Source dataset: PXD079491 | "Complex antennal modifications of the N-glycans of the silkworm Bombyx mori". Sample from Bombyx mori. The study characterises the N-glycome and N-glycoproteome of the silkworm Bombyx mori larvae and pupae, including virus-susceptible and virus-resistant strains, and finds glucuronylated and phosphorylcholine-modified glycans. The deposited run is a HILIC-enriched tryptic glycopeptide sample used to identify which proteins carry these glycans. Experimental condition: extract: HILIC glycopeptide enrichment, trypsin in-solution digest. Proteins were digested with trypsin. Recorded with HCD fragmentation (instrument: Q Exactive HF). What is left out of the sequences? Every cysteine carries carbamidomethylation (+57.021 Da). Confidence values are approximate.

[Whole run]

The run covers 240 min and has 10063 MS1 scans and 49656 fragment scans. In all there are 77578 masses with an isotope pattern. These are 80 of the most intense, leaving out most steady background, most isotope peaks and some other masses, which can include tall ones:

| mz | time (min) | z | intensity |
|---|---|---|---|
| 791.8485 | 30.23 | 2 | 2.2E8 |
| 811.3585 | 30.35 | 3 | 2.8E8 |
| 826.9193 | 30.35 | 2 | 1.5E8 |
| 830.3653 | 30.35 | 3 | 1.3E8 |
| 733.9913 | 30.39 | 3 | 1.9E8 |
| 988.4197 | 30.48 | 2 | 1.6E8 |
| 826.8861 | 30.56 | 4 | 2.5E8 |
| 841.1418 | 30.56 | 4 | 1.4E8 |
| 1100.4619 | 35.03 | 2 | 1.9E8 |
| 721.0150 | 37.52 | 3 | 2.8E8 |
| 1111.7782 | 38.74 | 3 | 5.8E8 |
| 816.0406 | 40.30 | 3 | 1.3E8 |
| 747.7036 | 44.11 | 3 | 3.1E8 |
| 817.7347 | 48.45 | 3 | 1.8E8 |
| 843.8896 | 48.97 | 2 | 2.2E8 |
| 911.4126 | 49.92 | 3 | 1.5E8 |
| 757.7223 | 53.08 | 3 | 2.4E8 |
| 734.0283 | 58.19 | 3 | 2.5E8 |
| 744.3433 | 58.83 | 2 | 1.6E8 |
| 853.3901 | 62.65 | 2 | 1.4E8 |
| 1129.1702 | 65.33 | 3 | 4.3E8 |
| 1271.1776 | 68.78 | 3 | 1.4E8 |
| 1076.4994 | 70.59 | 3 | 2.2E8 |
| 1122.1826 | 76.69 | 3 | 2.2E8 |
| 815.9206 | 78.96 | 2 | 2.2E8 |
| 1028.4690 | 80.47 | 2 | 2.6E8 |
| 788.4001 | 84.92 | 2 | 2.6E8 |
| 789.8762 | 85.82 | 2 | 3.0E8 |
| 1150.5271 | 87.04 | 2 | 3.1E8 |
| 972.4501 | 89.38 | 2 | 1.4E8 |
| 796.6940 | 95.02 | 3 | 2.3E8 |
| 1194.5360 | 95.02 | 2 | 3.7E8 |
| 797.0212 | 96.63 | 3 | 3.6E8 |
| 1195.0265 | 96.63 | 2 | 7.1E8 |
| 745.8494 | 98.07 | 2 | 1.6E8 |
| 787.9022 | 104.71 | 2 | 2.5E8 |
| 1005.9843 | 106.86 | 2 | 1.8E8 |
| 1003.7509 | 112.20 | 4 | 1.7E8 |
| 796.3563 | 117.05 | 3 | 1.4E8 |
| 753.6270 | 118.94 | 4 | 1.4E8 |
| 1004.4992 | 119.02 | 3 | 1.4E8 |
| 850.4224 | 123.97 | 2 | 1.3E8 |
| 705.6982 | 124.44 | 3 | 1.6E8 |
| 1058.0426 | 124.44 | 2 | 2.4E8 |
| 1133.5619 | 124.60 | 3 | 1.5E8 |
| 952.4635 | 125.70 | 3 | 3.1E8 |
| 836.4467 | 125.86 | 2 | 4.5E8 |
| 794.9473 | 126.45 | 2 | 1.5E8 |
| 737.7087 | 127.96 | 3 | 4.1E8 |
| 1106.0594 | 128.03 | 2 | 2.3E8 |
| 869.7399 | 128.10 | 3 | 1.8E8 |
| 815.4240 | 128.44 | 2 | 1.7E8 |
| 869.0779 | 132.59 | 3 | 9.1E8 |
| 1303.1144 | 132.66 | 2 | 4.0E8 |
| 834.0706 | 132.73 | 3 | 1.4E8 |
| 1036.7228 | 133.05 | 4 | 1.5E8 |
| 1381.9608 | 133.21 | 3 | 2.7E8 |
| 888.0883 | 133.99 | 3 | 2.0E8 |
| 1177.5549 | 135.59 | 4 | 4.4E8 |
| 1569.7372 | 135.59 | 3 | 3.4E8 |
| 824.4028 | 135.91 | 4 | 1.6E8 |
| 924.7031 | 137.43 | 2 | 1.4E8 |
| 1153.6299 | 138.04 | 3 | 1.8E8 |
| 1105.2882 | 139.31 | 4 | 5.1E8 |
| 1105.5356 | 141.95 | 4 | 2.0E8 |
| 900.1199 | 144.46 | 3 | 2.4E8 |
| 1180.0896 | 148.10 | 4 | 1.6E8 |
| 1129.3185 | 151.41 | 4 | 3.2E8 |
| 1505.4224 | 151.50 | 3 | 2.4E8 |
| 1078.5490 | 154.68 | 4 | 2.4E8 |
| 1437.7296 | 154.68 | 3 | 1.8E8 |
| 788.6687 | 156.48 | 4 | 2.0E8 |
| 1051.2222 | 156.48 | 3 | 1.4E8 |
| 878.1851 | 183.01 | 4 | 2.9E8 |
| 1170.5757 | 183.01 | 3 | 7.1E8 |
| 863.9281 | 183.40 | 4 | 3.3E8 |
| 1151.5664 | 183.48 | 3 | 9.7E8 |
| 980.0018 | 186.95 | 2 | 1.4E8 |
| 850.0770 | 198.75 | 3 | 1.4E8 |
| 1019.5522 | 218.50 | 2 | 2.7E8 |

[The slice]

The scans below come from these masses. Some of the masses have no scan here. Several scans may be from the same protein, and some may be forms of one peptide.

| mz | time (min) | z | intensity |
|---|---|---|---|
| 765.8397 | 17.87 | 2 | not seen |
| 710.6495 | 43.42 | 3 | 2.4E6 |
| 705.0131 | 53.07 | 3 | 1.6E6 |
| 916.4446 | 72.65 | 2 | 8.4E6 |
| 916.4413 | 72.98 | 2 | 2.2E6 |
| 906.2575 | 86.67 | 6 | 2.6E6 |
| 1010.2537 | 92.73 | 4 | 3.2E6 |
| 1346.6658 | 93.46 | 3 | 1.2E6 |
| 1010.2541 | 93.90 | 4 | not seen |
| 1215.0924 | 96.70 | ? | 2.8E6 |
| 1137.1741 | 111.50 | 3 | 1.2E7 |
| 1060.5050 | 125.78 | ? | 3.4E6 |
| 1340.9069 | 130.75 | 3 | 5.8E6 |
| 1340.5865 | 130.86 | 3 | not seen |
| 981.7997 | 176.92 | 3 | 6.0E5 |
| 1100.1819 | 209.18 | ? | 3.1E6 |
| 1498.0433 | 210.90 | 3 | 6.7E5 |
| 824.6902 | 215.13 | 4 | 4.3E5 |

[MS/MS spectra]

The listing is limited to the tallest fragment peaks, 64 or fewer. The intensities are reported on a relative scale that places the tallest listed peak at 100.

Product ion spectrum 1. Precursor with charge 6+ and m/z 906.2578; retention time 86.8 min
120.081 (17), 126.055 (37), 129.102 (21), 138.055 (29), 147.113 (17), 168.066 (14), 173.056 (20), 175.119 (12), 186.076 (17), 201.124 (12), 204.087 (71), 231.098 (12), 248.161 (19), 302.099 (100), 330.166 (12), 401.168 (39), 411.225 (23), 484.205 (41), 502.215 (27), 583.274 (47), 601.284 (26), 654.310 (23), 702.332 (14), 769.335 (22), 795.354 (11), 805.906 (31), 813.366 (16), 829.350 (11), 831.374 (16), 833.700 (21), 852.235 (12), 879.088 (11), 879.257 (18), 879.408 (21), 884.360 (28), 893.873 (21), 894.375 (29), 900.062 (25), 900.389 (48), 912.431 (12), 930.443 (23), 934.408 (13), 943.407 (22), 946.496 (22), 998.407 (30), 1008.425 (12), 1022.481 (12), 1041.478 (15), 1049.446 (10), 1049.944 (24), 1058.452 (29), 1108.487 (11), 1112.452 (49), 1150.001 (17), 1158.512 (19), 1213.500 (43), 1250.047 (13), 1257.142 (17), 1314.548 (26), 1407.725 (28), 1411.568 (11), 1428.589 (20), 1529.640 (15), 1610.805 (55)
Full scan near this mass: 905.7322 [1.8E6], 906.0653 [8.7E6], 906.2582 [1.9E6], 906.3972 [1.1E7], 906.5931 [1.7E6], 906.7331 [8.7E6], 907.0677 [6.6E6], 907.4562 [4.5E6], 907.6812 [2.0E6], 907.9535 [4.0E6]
Call: none found
Seems to contain ions of: DGEVTVTEVEQTNTTNNDDGGEYTK/3 at m/z 906.06, with y1 147.113, b2 173.056, y2 248.161, b3 302.099, b4 401.168, y3 411.225, b5 502.215, b6 601.284, y6 654.310, b7 702.332, y7 769.335, b8 831.374, y8 884.360, b9 930.443, y9 998.407, y10 1112.452, y11 1213.500, y12 1314.548, y13 1428.589, y14 1529.640

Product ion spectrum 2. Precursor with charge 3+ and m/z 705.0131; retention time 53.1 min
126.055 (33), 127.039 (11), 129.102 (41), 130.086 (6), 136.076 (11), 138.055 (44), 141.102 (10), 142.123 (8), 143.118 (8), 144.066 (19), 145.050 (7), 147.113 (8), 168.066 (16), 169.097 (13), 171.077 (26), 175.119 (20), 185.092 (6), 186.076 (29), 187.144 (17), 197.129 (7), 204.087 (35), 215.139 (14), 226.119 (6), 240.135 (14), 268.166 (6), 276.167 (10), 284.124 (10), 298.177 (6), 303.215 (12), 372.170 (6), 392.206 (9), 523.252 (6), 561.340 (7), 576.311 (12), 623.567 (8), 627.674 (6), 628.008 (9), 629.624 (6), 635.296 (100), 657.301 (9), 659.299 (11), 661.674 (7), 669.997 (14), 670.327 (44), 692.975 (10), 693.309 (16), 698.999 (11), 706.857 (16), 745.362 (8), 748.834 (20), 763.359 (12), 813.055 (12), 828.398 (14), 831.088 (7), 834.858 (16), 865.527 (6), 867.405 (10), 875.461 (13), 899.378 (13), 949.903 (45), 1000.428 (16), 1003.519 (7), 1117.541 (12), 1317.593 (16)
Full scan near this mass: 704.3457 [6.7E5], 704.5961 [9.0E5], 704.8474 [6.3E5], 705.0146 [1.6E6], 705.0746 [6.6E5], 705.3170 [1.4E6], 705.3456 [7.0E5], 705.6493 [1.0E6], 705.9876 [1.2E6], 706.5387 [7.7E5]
Call: EKAEPAVAPNDDLSEEDKR (good, 90%)
Protein: 26S proteasome non-ATPase regulatory subunit 2 (A0A8R1WNQ0)
Ion assignments:
mz,ion
175.119,y1
303.215,y2
763.359,y6
1317.593,y11
659.299,y11++
828.398,y15++
240.135,b2-H2O
875.461,b9-H2O
698.999,prec-H2O+++

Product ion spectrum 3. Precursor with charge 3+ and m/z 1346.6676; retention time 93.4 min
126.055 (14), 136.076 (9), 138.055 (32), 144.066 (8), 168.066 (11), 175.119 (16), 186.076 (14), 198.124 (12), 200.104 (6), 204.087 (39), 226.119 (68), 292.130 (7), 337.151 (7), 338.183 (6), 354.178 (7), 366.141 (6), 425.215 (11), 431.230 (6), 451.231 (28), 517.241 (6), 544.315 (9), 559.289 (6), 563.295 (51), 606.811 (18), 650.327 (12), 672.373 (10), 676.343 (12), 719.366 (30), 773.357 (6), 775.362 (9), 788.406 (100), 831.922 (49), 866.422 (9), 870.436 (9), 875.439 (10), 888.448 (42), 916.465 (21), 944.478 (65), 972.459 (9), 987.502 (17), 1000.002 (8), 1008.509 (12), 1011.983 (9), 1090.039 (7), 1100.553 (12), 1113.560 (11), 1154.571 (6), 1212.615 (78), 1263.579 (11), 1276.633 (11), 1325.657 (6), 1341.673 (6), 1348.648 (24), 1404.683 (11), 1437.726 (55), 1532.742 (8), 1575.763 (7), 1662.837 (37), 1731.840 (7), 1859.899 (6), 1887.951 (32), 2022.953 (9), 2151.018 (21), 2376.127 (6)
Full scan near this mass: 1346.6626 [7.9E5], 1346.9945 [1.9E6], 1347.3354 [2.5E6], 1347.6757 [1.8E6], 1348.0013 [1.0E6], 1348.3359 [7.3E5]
Call: IPYAVQSEPQYQQQAQYQPQPQPQPQAQPQPQYR (firm, 99%)
Protein: Putative cuticle protein (BmorCPR78, C0H6S0)
Ion assignments:
mz,ion
175.119,y1
338.183,y2
563.295,y4
788.406,y6
916.465,y7
987.502,y8
1212.615,y10
606.811,y10++
1437.726,y12
719.366,y12++
1662.837,y14
831.922,y14++
1887.951,y16
944.478,y16++
1008.509,y17++
1090.039,y18++
1575.763,y26++
544.315,b5
672.373,b6
888.448,b8
1113.560,b10
1276.633,b11
1404.683,b12
1532.742,b13
1731.840,b15
1859.899,b16
2022.953,b17
2151.018,b18
2376.127,b20
1000.002,y17-NH3++
870.436,b8-H2O
198.124,int PQ-CO
200.104,int QA
226.119,int PQ
292.130,int QY
354.178,int QPQ
425.215,int QPQA
431.230,int PYAV
451.231,int QPQP
517.241,int PQYQ
559.289,int PYAVQ
650.327,int PQPQAQ
676.343,int PQPQPQ
773.357,int PQYQQQ
136.076,Y immonium

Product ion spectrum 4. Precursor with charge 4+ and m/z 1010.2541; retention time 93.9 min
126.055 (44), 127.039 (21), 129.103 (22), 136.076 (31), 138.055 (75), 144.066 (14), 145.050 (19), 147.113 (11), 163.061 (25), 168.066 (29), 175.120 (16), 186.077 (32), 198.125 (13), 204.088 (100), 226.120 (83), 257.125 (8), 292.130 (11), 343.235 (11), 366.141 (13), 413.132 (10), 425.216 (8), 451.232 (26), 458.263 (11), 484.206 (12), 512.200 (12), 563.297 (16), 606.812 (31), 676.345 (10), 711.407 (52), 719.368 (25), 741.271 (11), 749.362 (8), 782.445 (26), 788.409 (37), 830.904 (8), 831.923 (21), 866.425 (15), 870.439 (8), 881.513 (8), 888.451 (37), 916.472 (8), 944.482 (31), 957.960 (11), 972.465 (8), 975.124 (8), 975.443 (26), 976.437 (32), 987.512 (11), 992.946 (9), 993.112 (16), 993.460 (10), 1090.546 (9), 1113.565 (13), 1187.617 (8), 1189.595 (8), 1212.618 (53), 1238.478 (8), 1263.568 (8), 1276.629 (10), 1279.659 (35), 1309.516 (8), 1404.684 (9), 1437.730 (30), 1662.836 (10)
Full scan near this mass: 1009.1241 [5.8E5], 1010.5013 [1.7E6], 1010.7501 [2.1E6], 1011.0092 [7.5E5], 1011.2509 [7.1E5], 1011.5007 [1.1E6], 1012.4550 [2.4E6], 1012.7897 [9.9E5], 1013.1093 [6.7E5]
Same neutral mass as scan 3, in a different charge state. The peaks in common include that scan's y8, y10, y10++, y12, y12++, y14, y14++ and y16++.
Call: IPYAVQSEPQYQQQAQYQPQPQPQPQAQPQPQYR (good, 90%)
Protein: Putative cuticle protein (BmorCPR78, C0H6S0)
Ion assignments:
mz,ion
175.120,y1
563.297,y4
788.409,y6
916.472,y7
987.512,y8
1212.618,y10
606.812,y10++
1437.730,y12
719.368,y12++
1662.836,y14
831.923,y14++
944.482,y16++
1189.595,y20++
888.451,b8
1113.565,b10
1276.629,b11
1404.684,b12
870.439,b8-H2O
425.216,int QPQA
451.232,int QPQP
676.345,int PQPQPQ
136.076,Y immonium

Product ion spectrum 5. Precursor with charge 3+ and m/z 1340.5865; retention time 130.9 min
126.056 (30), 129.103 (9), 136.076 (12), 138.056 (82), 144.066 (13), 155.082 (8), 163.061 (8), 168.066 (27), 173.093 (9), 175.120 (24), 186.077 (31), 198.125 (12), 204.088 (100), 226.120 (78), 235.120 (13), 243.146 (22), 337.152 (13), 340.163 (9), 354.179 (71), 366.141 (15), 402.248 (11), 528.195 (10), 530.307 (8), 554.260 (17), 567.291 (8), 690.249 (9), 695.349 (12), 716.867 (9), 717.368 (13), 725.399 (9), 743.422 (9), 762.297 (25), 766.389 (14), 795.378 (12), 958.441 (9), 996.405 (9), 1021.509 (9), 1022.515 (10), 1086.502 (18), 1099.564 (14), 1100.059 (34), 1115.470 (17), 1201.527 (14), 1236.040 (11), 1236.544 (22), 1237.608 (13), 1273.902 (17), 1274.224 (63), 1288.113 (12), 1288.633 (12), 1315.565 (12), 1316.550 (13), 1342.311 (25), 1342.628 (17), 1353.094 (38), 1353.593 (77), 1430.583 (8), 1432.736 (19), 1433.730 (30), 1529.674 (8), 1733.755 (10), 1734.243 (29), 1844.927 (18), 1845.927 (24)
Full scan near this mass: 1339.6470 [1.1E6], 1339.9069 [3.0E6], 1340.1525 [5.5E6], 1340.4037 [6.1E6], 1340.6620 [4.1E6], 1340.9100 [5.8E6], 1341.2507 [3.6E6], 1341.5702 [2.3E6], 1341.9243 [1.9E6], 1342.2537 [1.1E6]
Call: AEPQQPQEEYDPHPSYQFGFDVNDDQYTNYQNR (good, 90%)
Protein: Putative cuticle protein (BmorCPR78, C0H6S0)
Ion assignments:
mz,ion
175.120,y1
795.378,y6
958.441,y7
1086.502,y8
1201.527,y9
1316.550,y10
1529.674,y12
1236.040,y20++
1353.094,y22++
554.260,b5
1733.755,b15
173.093,a2
136.076,Y immonium
1236.544,y20++ iso1
1353.593,y22++ iso1

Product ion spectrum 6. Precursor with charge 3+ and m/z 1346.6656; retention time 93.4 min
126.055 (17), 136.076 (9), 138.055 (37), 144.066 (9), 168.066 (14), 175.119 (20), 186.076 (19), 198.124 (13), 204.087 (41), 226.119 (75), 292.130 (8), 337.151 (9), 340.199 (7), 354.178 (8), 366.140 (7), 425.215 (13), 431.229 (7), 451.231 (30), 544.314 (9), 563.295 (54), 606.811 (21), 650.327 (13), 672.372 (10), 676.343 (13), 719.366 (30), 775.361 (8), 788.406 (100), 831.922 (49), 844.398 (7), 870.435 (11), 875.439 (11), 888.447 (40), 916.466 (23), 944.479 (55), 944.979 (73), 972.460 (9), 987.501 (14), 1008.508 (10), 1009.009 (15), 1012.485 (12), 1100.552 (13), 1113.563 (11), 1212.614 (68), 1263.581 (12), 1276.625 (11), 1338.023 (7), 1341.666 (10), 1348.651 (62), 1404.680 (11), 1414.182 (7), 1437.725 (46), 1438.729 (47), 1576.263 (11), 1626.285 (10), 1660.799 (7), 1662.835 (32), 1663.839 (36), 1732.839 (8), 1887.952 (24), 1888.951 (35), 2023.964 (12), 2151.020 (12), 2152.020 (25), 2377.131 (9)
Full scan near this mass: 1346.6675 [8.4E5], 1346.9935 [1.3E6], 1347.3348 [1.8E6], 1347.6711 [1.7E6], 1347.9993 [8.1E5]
The same precursor as scan 3 and at about the same time. Shared peaks include that scan's y10++, y12, y12++, y14, y14++, y16, y16++ and y17++.
Call: IPYAVQSEPQYQQQAQYQPQPQPQPQAQPQPQYR (firm, 99%)
Protein: Putative cuticle protein (BmorCPR78, C0H6S0)
Ion assignments:
mz,ion
175.119,y1
563.295,y4
788.406,y6
916.466,y7
987.501,y8
1212.614,y10
606.811,y10++
1437.725,y12
719.366,y12++
1662.835,y14
831.922,y14++
1887.952,y16
944.479,y16++
1008.508,y17++
544.314,b5
672.372,b6
888.447,b8
1113.563,b10
1276.625,b11
1404.680,b12
1660.799,b14
2151.020,b18
870.435,b8-H2O
198.124,int PQ-CO
226.119,int PQ
292.130,int QY
354.178,int QPQ
425.215,int QPQA
431.229,int PYAV
451.231,int QPQP
650.327,int PQPQAQ
676.343,int PQPQPQ
136.076,Y immonium
944.979,y16++ iso1
1009.009,y17++ iso1
1438.729,y12 iso1
1663.839,y14 iso1
1888.951,y16 iso1
2152.020,b18 iso1

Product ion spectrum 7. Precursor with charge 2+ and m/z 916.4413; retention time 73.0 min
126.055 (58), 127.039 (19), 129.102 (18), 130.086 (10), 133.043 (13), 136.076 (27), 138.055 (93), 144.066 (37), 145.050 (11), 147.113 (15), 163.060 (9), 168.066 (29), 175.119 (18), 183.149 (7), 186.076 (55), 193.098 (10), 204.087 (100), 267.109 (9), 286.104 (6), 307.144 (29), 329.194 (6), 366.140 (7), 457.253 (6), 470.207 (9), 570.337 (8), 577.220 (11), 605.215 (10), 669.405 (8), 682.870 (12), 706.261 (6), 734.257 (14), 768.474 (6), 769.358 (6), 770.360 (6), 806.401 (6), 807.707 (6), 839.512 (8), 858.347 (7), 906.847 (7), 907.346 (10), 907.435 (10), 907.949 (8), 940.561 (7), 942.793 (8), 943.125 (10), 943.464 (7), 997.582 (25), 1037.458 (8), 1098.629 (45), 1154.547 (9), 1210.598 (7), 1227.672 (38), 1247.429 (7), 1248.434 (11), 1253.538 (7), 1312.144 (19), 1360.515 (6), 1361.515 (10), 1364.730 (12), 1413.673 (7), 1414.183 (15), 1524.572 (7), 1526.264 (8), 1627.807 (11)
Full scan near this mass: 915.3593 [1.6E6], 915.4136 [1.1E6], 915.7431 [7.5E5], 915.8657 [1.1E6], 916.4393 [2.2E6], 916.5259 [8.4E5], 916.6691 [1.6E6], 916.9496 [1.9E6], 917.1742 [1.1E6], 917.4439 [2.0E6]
Call: GYSCHETGTAVVIQGPR (firm, 99%)
Protein: S-methyl-5'-thioadenosine phosphorylase (733102, Q1HQ82)
Ion assignments:
mz,ion
175.119,y1
329.194,y3
457.253,y4
570.337,y5
669.405,y6
768.474,y7
839.512,y8
940.561,y9
997.582,y10
1098.629,y11
1227.672,y12
1364.730,y13
682.870,y13++
806.401,y15++
605.215,b5
734.257,b6
193.098,a2
577.220,a5
706.261,a6
907.435,prec-H2O++
133.043,C(cam) immonium
136.076,Y immonium

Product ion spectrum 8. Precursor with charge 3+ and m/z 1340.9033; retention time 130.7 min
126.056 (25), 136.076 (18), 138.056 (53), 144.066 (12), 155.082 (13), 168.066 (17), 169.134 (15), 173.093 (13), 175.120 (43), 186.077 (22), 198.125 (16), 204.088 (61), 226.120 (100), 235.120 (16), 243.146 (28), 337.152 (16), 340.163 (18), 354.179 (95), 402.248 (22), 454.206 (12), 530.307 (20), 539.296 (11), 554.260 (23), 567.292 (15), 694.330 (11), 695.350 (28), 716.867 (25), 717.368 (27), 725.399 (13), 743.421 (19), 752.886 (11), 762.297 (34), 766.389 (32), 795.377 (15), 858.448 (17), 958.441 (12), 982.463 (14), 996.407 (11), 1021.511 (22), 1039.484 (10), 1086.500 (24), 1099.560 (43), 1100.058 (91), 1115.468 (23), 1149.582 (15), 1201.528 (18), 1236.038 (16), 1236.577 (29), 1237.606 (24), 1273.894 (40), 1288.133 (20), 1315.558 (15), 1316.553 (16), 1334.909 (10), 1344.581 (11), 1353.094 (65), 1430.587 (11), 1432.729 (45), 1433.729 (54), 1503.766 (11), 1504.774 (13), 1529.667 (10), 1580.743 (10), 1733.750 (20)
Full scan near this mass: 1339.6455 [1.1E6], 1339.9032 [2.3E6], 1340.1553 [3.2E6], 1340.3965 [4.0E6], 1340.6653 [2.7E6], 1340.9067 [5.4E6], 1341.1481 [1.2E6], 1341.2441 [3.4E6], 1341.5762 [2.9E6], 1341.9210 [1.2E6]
Call: AEPQQPQEEYDPHPSYQFGFDVNDDQYTNYQNR at M+1 (fair, 80%) / AEPQQPQ[Deamidated]EEYDPHPSYQFGFDVNDDQYTNYQNR (speculative, 5%)
Protein: Putative cuticle protein (BmorCPR78, C0H6S0)
Ion assignments, taking the likeliest candidate:
mz,ion
175.120,y1
694.330,y5
795.377,y6
958.441,y7
1086.500,y8
1201.528,y9
1316.553,y10
1430.587,y11
1529.667,y12
1236.038,y20++
1353.094,y22++
554.260,b5
1315.558,b11
1733.750,b15
1344.581,y22-NH3++
173.093,a2
1334.909,prec-NH3+++
354.179,int PQQ
762.297,int PQEEYD
136.076,Y immonium

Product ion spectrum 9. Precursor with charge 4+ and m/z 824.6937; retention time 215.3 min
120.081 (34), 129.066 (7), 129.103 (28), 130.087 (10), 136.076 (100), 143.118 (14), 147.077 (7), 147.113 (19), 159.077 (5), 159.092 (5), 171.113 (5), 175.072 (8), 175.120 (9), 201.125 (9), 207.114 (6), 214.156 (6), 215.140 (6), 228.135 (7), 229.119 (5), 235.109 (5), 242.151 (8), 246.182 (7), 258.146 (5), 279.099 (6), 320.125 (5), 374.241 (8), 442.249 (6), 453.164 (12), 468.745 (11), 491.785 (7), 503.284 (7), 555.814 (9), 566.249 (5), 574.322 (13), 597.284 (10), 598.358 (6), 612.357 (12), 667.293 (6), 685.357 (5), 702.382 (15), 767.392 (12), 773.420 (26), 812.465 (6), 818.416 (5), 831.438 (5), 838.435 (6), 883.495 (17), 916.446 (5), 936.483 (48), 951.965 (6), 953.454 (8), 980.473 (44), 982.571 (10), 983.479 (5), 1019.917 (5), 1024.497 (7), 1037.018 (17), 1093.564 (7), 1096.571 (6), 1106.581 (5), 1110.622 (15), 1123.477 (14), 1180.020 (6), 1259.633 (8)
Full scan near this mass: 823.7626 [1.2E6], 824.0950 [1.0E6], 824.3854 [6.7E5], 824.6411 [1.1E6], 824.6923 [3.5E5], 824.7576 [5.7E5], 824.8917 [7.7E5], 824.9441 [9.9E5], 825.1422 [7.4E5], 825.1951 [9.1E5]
Call: KAADVIVDAVQILGADTDLQYLDDHQELVK (good, 90%)
Protein: S-methyl-5'-thioadenosine phosphorylase (733102, Q1HQ82)
Ion assignments:
mz,ion
147.113,y1
246.182,y2
983.479,y8
1096.571,y9
1259.633,y10
916.446,y15++
951.965,y16++
980.473,y17++
1037.018,y18++
1093.564,y19++
598.358,b6
812.465,b8
883.495,b9
442.249,b9++
982.571,b10
491.785,b10++
1110.622,b11
555.814,b11++
612.357,b12++
129.103,y1-H2O
130.087,y1-NH3
129.066,int GA
143.118,int AV-CO
171.113,int AV
201.125,int DL-CO
214.156,int QI-CO
228.135,int VQ
229.119,int DL
242.151,int QI
136.076,Y immonium

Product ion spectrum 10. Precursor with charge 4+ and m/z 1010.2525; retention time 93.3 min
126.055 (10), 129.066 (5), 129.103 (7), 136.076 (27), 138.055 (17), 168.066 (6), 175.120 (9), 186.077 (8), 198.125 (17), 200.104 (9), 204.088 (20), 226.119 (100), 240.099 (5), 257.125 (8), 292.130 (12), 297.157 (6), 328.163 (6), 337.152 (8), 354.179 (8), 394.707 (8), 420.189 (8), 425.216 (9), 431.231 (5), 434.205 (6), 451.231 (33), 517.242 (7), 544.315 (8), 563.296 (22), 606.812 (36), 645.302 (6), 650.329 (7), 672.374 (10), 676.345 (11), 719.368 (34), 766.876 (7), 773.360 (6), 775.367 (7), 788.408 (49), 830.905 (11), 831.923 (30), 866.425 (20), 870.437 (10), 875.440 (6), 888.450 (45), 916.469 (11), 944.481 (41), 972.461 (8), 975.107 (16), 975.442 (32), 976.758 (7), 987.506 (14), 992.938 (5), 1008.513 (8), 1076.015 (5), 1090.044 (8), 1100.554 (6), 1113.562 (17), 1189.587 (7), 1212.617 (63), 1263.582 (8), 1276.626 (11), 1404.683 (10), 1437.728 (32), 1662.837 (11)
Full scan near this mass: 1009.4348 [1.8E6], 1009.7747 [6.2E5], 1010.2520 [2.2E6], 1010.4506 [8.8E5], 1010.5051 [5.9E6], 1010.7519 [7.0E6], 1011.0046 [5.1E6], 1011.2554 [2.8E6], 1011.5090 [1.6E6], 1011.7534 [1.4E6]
The same neutral mass as scan 3, at another charge and at about the same time. The peaks in common include scan 3's y10++, y12, y12++, y14, y14++, y16++, y17++ and y18++.
Call: IPYAVQSEPQYQQQAQYQPQPQPQPQAQPQPQYR (firm, 98%)
Protein: Putative cuticle protein (BmorCPR78, C0H6S0)
Ion assignments:
mz,ion
175.120,y1
563.296,y4
788.408,y6
394.707,y6++
916.469,y7
987.506,y8
1212.617,y10
606.812,y10++
1437.728,y12
719.368,y12++
1662.837,y14
831.923,y14++
944.481,y16++
1008.513,y17++
1090.044,y18++
1189.587,y20++
544.315,b5
672.374,b6
888.450,b8
1113.562,b10
1276.626,b11
1404.683,b12
870.437,b8-H2O
198.125,int PQ-CO
200.104,int QA
226.119,int PQ
257.125,int QQ
292.130,int QY
297.157,int PQA
328.163,int QQA
354.179,int QPQ
420.189,int QYQ
425.216,int QPQA
431.231,int PYAV
451.231,int QPQP
517.242,int PQYQ
645.302,int PQYQQ
650.329,int PQPQAQ
676.345,int PQPQPQ
773.360,int PQYQQQ
136.076,Y immonium

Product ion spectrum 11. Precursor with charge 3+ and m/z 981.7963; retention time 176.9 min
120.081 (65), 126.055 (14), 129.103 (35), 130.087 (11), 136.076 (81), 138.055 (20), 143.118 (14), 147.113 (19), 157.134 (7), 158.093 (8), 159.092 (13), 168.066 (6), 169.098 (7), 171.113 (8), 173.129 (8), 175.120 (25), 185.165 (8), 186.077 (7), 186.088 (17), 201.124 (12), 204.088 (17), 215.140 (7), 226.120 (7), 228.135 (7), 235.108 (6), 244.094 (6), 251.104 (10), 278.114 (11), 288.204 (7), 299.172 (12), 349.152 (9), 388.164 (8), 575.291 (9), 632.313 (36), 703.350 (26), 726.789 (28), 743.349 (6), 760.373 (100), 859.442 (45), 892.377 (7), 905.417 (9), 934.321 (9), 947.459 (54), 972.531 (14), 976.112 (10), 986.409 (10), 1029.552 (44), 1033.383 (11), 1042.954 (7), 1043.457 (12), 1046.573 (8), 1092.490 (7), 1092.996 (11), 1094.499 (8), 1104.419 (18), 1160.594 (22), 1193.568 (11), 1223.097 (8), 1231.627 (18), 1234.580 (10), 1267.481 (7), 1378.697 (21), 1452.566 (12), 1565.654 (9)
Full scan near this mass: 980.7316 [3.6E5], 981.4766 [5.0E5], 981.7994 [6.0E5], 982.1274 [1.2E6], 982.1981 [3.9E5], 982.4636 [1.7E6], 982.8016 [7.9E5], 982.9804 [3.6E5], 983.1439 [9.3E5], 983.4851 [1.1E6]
Call: YSHDSDNDVAYNAIFAMGLVGAGTNNAR (firm, 99%)
Protein: 26S proteasome non-ATPase regulatory subunit 2 (A0A8R1WNQ0)
Ion assignments:
mz,ion
175.120,y1
575.291,y5
632.313,y6
703.350,y7
760.373,y8
859.442,y9
972.531,y10
1029.552,y11
1160.594,y12
1231.627,y13
1378.697,y14
251.104,b2
388.164,b3
934.321,b8
1033.383,b9
1104.419,b10
1267.481,b11
1452.566,b13
726.789,b13++
1565.654,b14
892.377,b16++
986.409,b18++
1042.954,b19++
1092.490,b20++
158.093,y1-NH3
743.349,y8-NH3
947.459,y19-NH3++
976.112,prec-NH3+++
143.118,int VA-CO
171.113,int VA
186.088,int NA
228.135,int VGA
235.108,int AY
278.114,int YN
299.172,int NAI
349.152,int AYN
120.081,F immonium
136.076,Y immonium
1043.457,b19++ iso1
1092.996,b20++ iso1

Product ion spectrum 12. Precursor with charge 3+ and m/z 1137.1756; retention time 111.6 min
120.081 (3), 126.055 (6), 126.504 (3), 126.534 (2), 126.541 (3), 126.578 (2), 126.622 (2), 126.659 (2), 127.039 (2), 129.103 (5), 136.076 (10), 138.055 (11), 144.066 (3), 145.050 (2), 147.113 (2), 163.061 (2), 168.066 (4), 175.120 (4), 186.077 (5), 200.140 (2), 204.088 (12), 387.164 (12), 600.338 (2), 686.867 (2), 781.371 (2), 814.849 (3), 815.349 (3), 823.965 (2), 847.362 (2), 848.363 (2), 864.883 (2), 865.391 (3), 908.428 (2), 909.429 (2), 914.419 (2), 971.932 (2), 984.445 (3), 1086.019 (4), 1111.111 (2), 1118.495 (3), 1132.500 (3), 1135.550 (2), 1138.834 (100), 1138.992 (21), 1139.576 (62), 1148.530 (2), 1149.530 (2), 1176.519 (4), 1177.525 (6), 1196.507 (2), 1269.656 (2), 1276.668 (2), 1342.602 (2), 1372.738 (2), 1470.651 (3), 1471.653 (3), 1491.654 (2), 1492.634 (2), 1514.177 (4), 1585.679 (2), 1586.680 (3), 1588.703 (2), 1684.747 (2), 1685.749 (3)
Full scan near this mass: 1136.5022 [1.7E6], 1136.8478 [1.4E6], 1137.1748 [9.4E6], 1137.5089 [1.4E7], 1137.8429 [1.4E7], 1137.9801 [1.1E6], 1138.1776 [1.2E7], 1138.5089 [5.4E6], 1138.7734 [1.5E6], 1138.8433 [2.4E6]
Call: unknown

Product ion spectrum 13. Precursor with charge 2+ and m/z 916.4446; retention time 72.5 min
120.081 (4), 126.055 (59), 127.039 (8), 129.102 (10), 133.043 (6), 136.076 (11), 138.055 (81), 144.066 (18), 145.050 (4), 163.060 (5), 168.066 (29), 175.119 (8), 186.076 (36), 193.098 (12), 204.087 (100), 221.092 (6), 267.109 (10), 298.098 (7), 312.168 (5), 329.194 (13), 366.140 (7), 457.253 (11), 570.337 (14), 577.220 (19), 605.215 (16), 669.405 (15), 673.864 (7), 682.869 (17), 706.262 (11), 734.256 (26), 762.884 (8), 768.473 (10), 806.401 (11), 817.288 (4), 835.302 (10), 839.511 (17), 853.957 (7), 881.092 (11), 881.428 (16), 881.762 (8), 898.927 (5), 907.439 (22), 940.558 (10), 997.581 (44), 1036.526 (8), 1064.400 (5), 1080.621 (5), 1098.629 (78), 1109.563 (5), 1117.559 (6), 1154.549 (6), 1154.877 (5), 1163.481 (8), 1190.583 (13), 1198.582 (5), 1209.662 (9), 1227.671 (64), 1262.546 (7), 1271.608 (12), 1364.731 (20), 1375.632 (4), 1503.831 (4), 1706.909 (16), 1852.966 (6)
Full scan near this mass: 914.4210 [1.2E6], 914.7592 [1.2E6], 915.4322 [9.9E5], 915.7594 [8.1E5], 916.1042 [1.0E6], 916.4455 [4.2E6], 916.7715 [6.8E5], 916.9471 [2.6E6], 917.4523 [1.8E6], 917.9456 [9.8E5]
The same precursor as scan 7. Recurring here: scan 7's y8, y9, y10, y11, y12, y13, y13++ and y15++.
Call: GYSCHETGTAVVIQGPR (firm, 99%)
Protein: S-methyl-5'-thioadenosine phosphorylase (733102, Q1HQ82)
Ion assignments:
mz,ion
175.119,y1
329.194,y3
457.253,y4
570.337,y5
669.405,y6
768.473,y7
839.511,y8
940.558,y9
997.581,y10
1098.629,y11
1227.671,y12
1364.731,y13
682.869,y13++
762.884,y14++
806.401,y15++
221.092,b2
605.215,b5
734.256,b6
835.302,b7
1163.481,b11
1262.546,b12
1375.632,b13
312.168,y3-NH3
1080.621,y11-H2O
1209.662,y12-H2O
673.864,y13-H2O++
817.288,b7-H2O
193.098,a2
577.220,a5
706.262,a6
907.439,prec-H2O++
267.109,int HE
298.098,int CH
133.043,C(cam) immonium
136.076,Y immonium

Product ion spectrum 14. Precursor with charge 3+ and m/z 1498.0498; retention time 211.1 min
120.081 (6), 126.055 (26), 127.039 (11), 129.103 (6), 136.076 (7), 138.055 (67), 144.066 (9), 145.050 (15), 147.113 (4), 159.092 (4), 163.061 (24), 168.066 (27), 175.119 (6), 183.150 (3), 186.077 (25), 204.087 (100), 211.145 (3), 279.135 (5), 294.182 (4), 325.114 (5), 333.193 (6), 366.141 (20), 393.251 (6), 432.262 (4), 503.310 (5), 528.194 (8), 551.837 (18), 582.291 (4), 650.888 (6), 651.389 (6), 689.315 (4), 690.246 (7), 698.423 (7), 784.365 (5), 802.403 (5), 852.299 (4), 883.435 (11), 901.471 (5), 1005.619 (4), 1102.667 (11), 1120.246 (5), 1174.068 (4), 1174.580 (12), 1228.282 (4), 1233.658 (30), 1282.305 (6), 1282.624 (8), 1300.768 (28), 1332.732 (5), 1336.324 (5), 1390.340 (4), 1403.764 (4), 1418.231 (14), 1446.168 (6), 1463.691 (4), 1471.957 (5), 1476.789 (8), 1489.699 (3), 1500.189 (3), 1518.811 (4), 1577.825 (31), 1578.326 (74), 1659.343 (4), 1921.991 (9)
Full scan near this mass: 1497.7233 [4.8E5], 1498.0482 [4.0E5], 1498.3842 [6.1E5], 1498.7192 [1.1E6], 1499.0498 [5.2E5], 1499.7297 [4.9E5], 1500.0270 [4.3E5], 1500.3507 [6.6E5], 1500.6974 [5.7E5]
Call: no peptide assigned

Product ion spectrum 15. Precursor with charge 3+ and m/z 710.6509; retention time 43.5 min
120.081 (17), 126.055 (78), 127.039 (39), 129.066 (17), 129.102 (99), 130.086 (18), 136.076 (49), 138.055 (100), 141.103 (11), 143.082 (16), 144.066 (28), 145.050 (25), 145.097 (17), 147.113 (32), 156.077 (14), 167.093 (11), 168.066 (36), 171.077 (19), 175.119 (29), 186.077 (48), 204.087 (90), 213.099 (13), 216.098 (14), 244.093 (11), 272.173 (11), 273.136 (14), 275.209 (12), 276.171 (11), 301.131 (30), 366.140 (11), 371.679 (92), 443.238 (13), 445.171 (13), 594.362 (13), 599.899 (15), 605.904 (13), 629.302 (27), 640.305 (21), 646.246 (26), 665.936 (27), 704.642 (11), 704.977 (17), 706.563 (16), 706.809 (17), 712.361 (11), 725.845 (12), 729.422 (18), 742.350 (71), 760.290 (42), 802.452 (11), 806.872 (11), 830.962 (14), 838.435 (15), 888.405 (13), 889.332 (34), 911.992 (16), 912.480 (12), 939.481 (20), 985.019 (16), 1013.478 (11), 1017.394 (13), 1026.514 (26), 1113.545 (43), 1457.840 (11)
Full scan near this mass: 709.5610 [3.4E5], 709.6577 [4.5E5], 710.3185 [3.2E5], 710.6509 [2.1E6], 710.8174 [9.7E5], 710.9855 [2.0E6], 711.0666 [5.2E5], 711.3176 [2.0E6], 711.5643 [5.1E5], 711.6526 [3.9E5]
Call: HYETDNEQSSTEDTAFKK (firm, 99%)
Protein: 26S proteasome non-ATPase regulatory subunit 2 (A0A8R1WNQ0)
Ion assignments:
mz,ion
147.113,y1
275.209,y2
594.362,y5
838.435,y7
939.481,y8
1026.514,y9
1113.545,y10
301.131,b2
646.246,b5
760.290,b6
889.332,b7
445.171,b7++
1017.394,b8
129.102,y1-H2O
130.086,y1-NH3
273.136,a2
704.642,prec-H2O+++
704.977,prec-NH3+++
120.081,F immonium
136.076,Y immonium

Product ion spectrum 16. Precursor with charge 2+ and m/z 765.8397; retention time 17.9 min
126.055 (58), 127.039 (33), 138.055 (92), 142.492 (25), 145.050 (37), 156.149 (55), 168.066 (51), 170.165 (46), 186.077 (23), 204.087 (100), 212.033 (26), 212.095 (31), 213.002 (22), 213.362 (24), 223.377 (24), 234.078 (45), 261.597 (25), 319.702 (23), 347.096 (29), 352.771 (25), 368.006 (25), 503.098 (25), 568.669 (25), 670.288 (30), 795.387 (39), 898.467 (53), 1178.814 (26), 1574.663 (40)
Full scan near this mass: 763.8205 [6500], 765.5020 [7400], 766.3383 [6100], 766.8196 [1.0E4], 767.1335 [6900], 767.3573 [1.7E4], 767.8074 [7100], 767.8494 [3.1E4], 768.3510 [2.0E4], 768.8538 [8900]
Call: no reliable match

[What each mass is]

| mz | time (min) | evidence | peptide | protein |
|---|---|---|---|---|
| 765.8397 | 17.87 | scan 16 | unassigned | - |
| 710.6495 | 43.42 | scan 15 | HYETDNEQSSTEDTAFKK | 26S proteasome non-ATPase regulatory subunit 2 (A0A8R1WNQ0) |
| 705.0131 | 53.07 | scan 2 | EKAEPAVAPNDDLSEEDKR | 26S proteasome non-ATPase regulatory subunit 2 (A0A8R1WNQ0) |
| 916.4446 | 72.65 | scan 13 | GYSCHETGTAVVIQGPR | S-methyl-5'-thioadenosine phosphorylase (Q1HQ82) |
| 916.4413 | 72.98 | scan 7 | GYSCHETGTAVVIQGPR | S-methyl-5'-thioadenosine phosphorylase (Q1HQ82) |
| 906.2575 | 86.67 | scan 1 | unassigned | - |
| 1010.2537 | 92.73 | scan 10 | IPYAVQSEPQYQQQAQYQPQPQPQPQAQPQPQYR | BmorCPR78 |
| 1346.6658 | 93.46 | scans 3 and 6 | IPYAVQSEPQYQQQAQYQPQPQPQPQAQPQPQYR | BmorCPR78 |
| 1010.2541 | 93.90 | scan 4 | IPYAVQSEPQYQQQAQYQPQPQPQPQAQPQPQYR | BmorCPR78 |
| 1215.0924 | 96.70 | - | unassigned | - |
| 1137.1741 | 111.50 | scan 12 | unassigned | - |
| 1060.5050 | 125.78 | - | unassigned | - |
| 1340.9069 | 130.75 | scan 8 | AEPQQPQEEYDPHPSYQFGFDVNDDQYTNYQNR at M+1 (modification uncertain) | BmorCPR78 |
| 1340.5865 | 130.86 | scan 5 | AEPQQPQEEYDPHPSYQFGFDVNDDQYTNYQNR | BmorCPR78 |
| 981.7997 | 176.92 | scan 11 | YSHDSDNDVAYNAIFAMGLVGAGTNNAR | 26S proteasome non-ATPase regulatory subunit 2 (A0A8R1WNQ0) |
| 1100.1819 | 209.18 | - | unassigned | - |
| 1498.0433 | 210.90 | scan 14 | unassigned | - |
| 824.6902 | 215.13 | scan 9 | KAADVIVDAVQILGADTDLQYLDDHQELVK | S-methyl-5'-thioadenosine phosphorylase (Q1HQ82) |

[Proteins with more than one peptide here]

- Scans 2, 11 and 15: 3 peptides of 26S proteasome non-ATPase regulatory subunit 2 (A0A8R1WNQ0). These scans cover residues 13-31, 600-617 and 728-755 of its 927 residues.
- Scans 3, 4, 5, 6, 8 and 10: 2 peptides of Putative cuticle protein (BmorCPR78, C0H6S0). These scans cover residues 66-99 and 107-139 of its 238 residues.
- Scans 7, 9 and 13: 2 peptides of S-methyl-5'-thioadenosine phosphorylase (733102, Q1HQ82). These scans cover residues 157-173 and 243-272 of its 279 residues.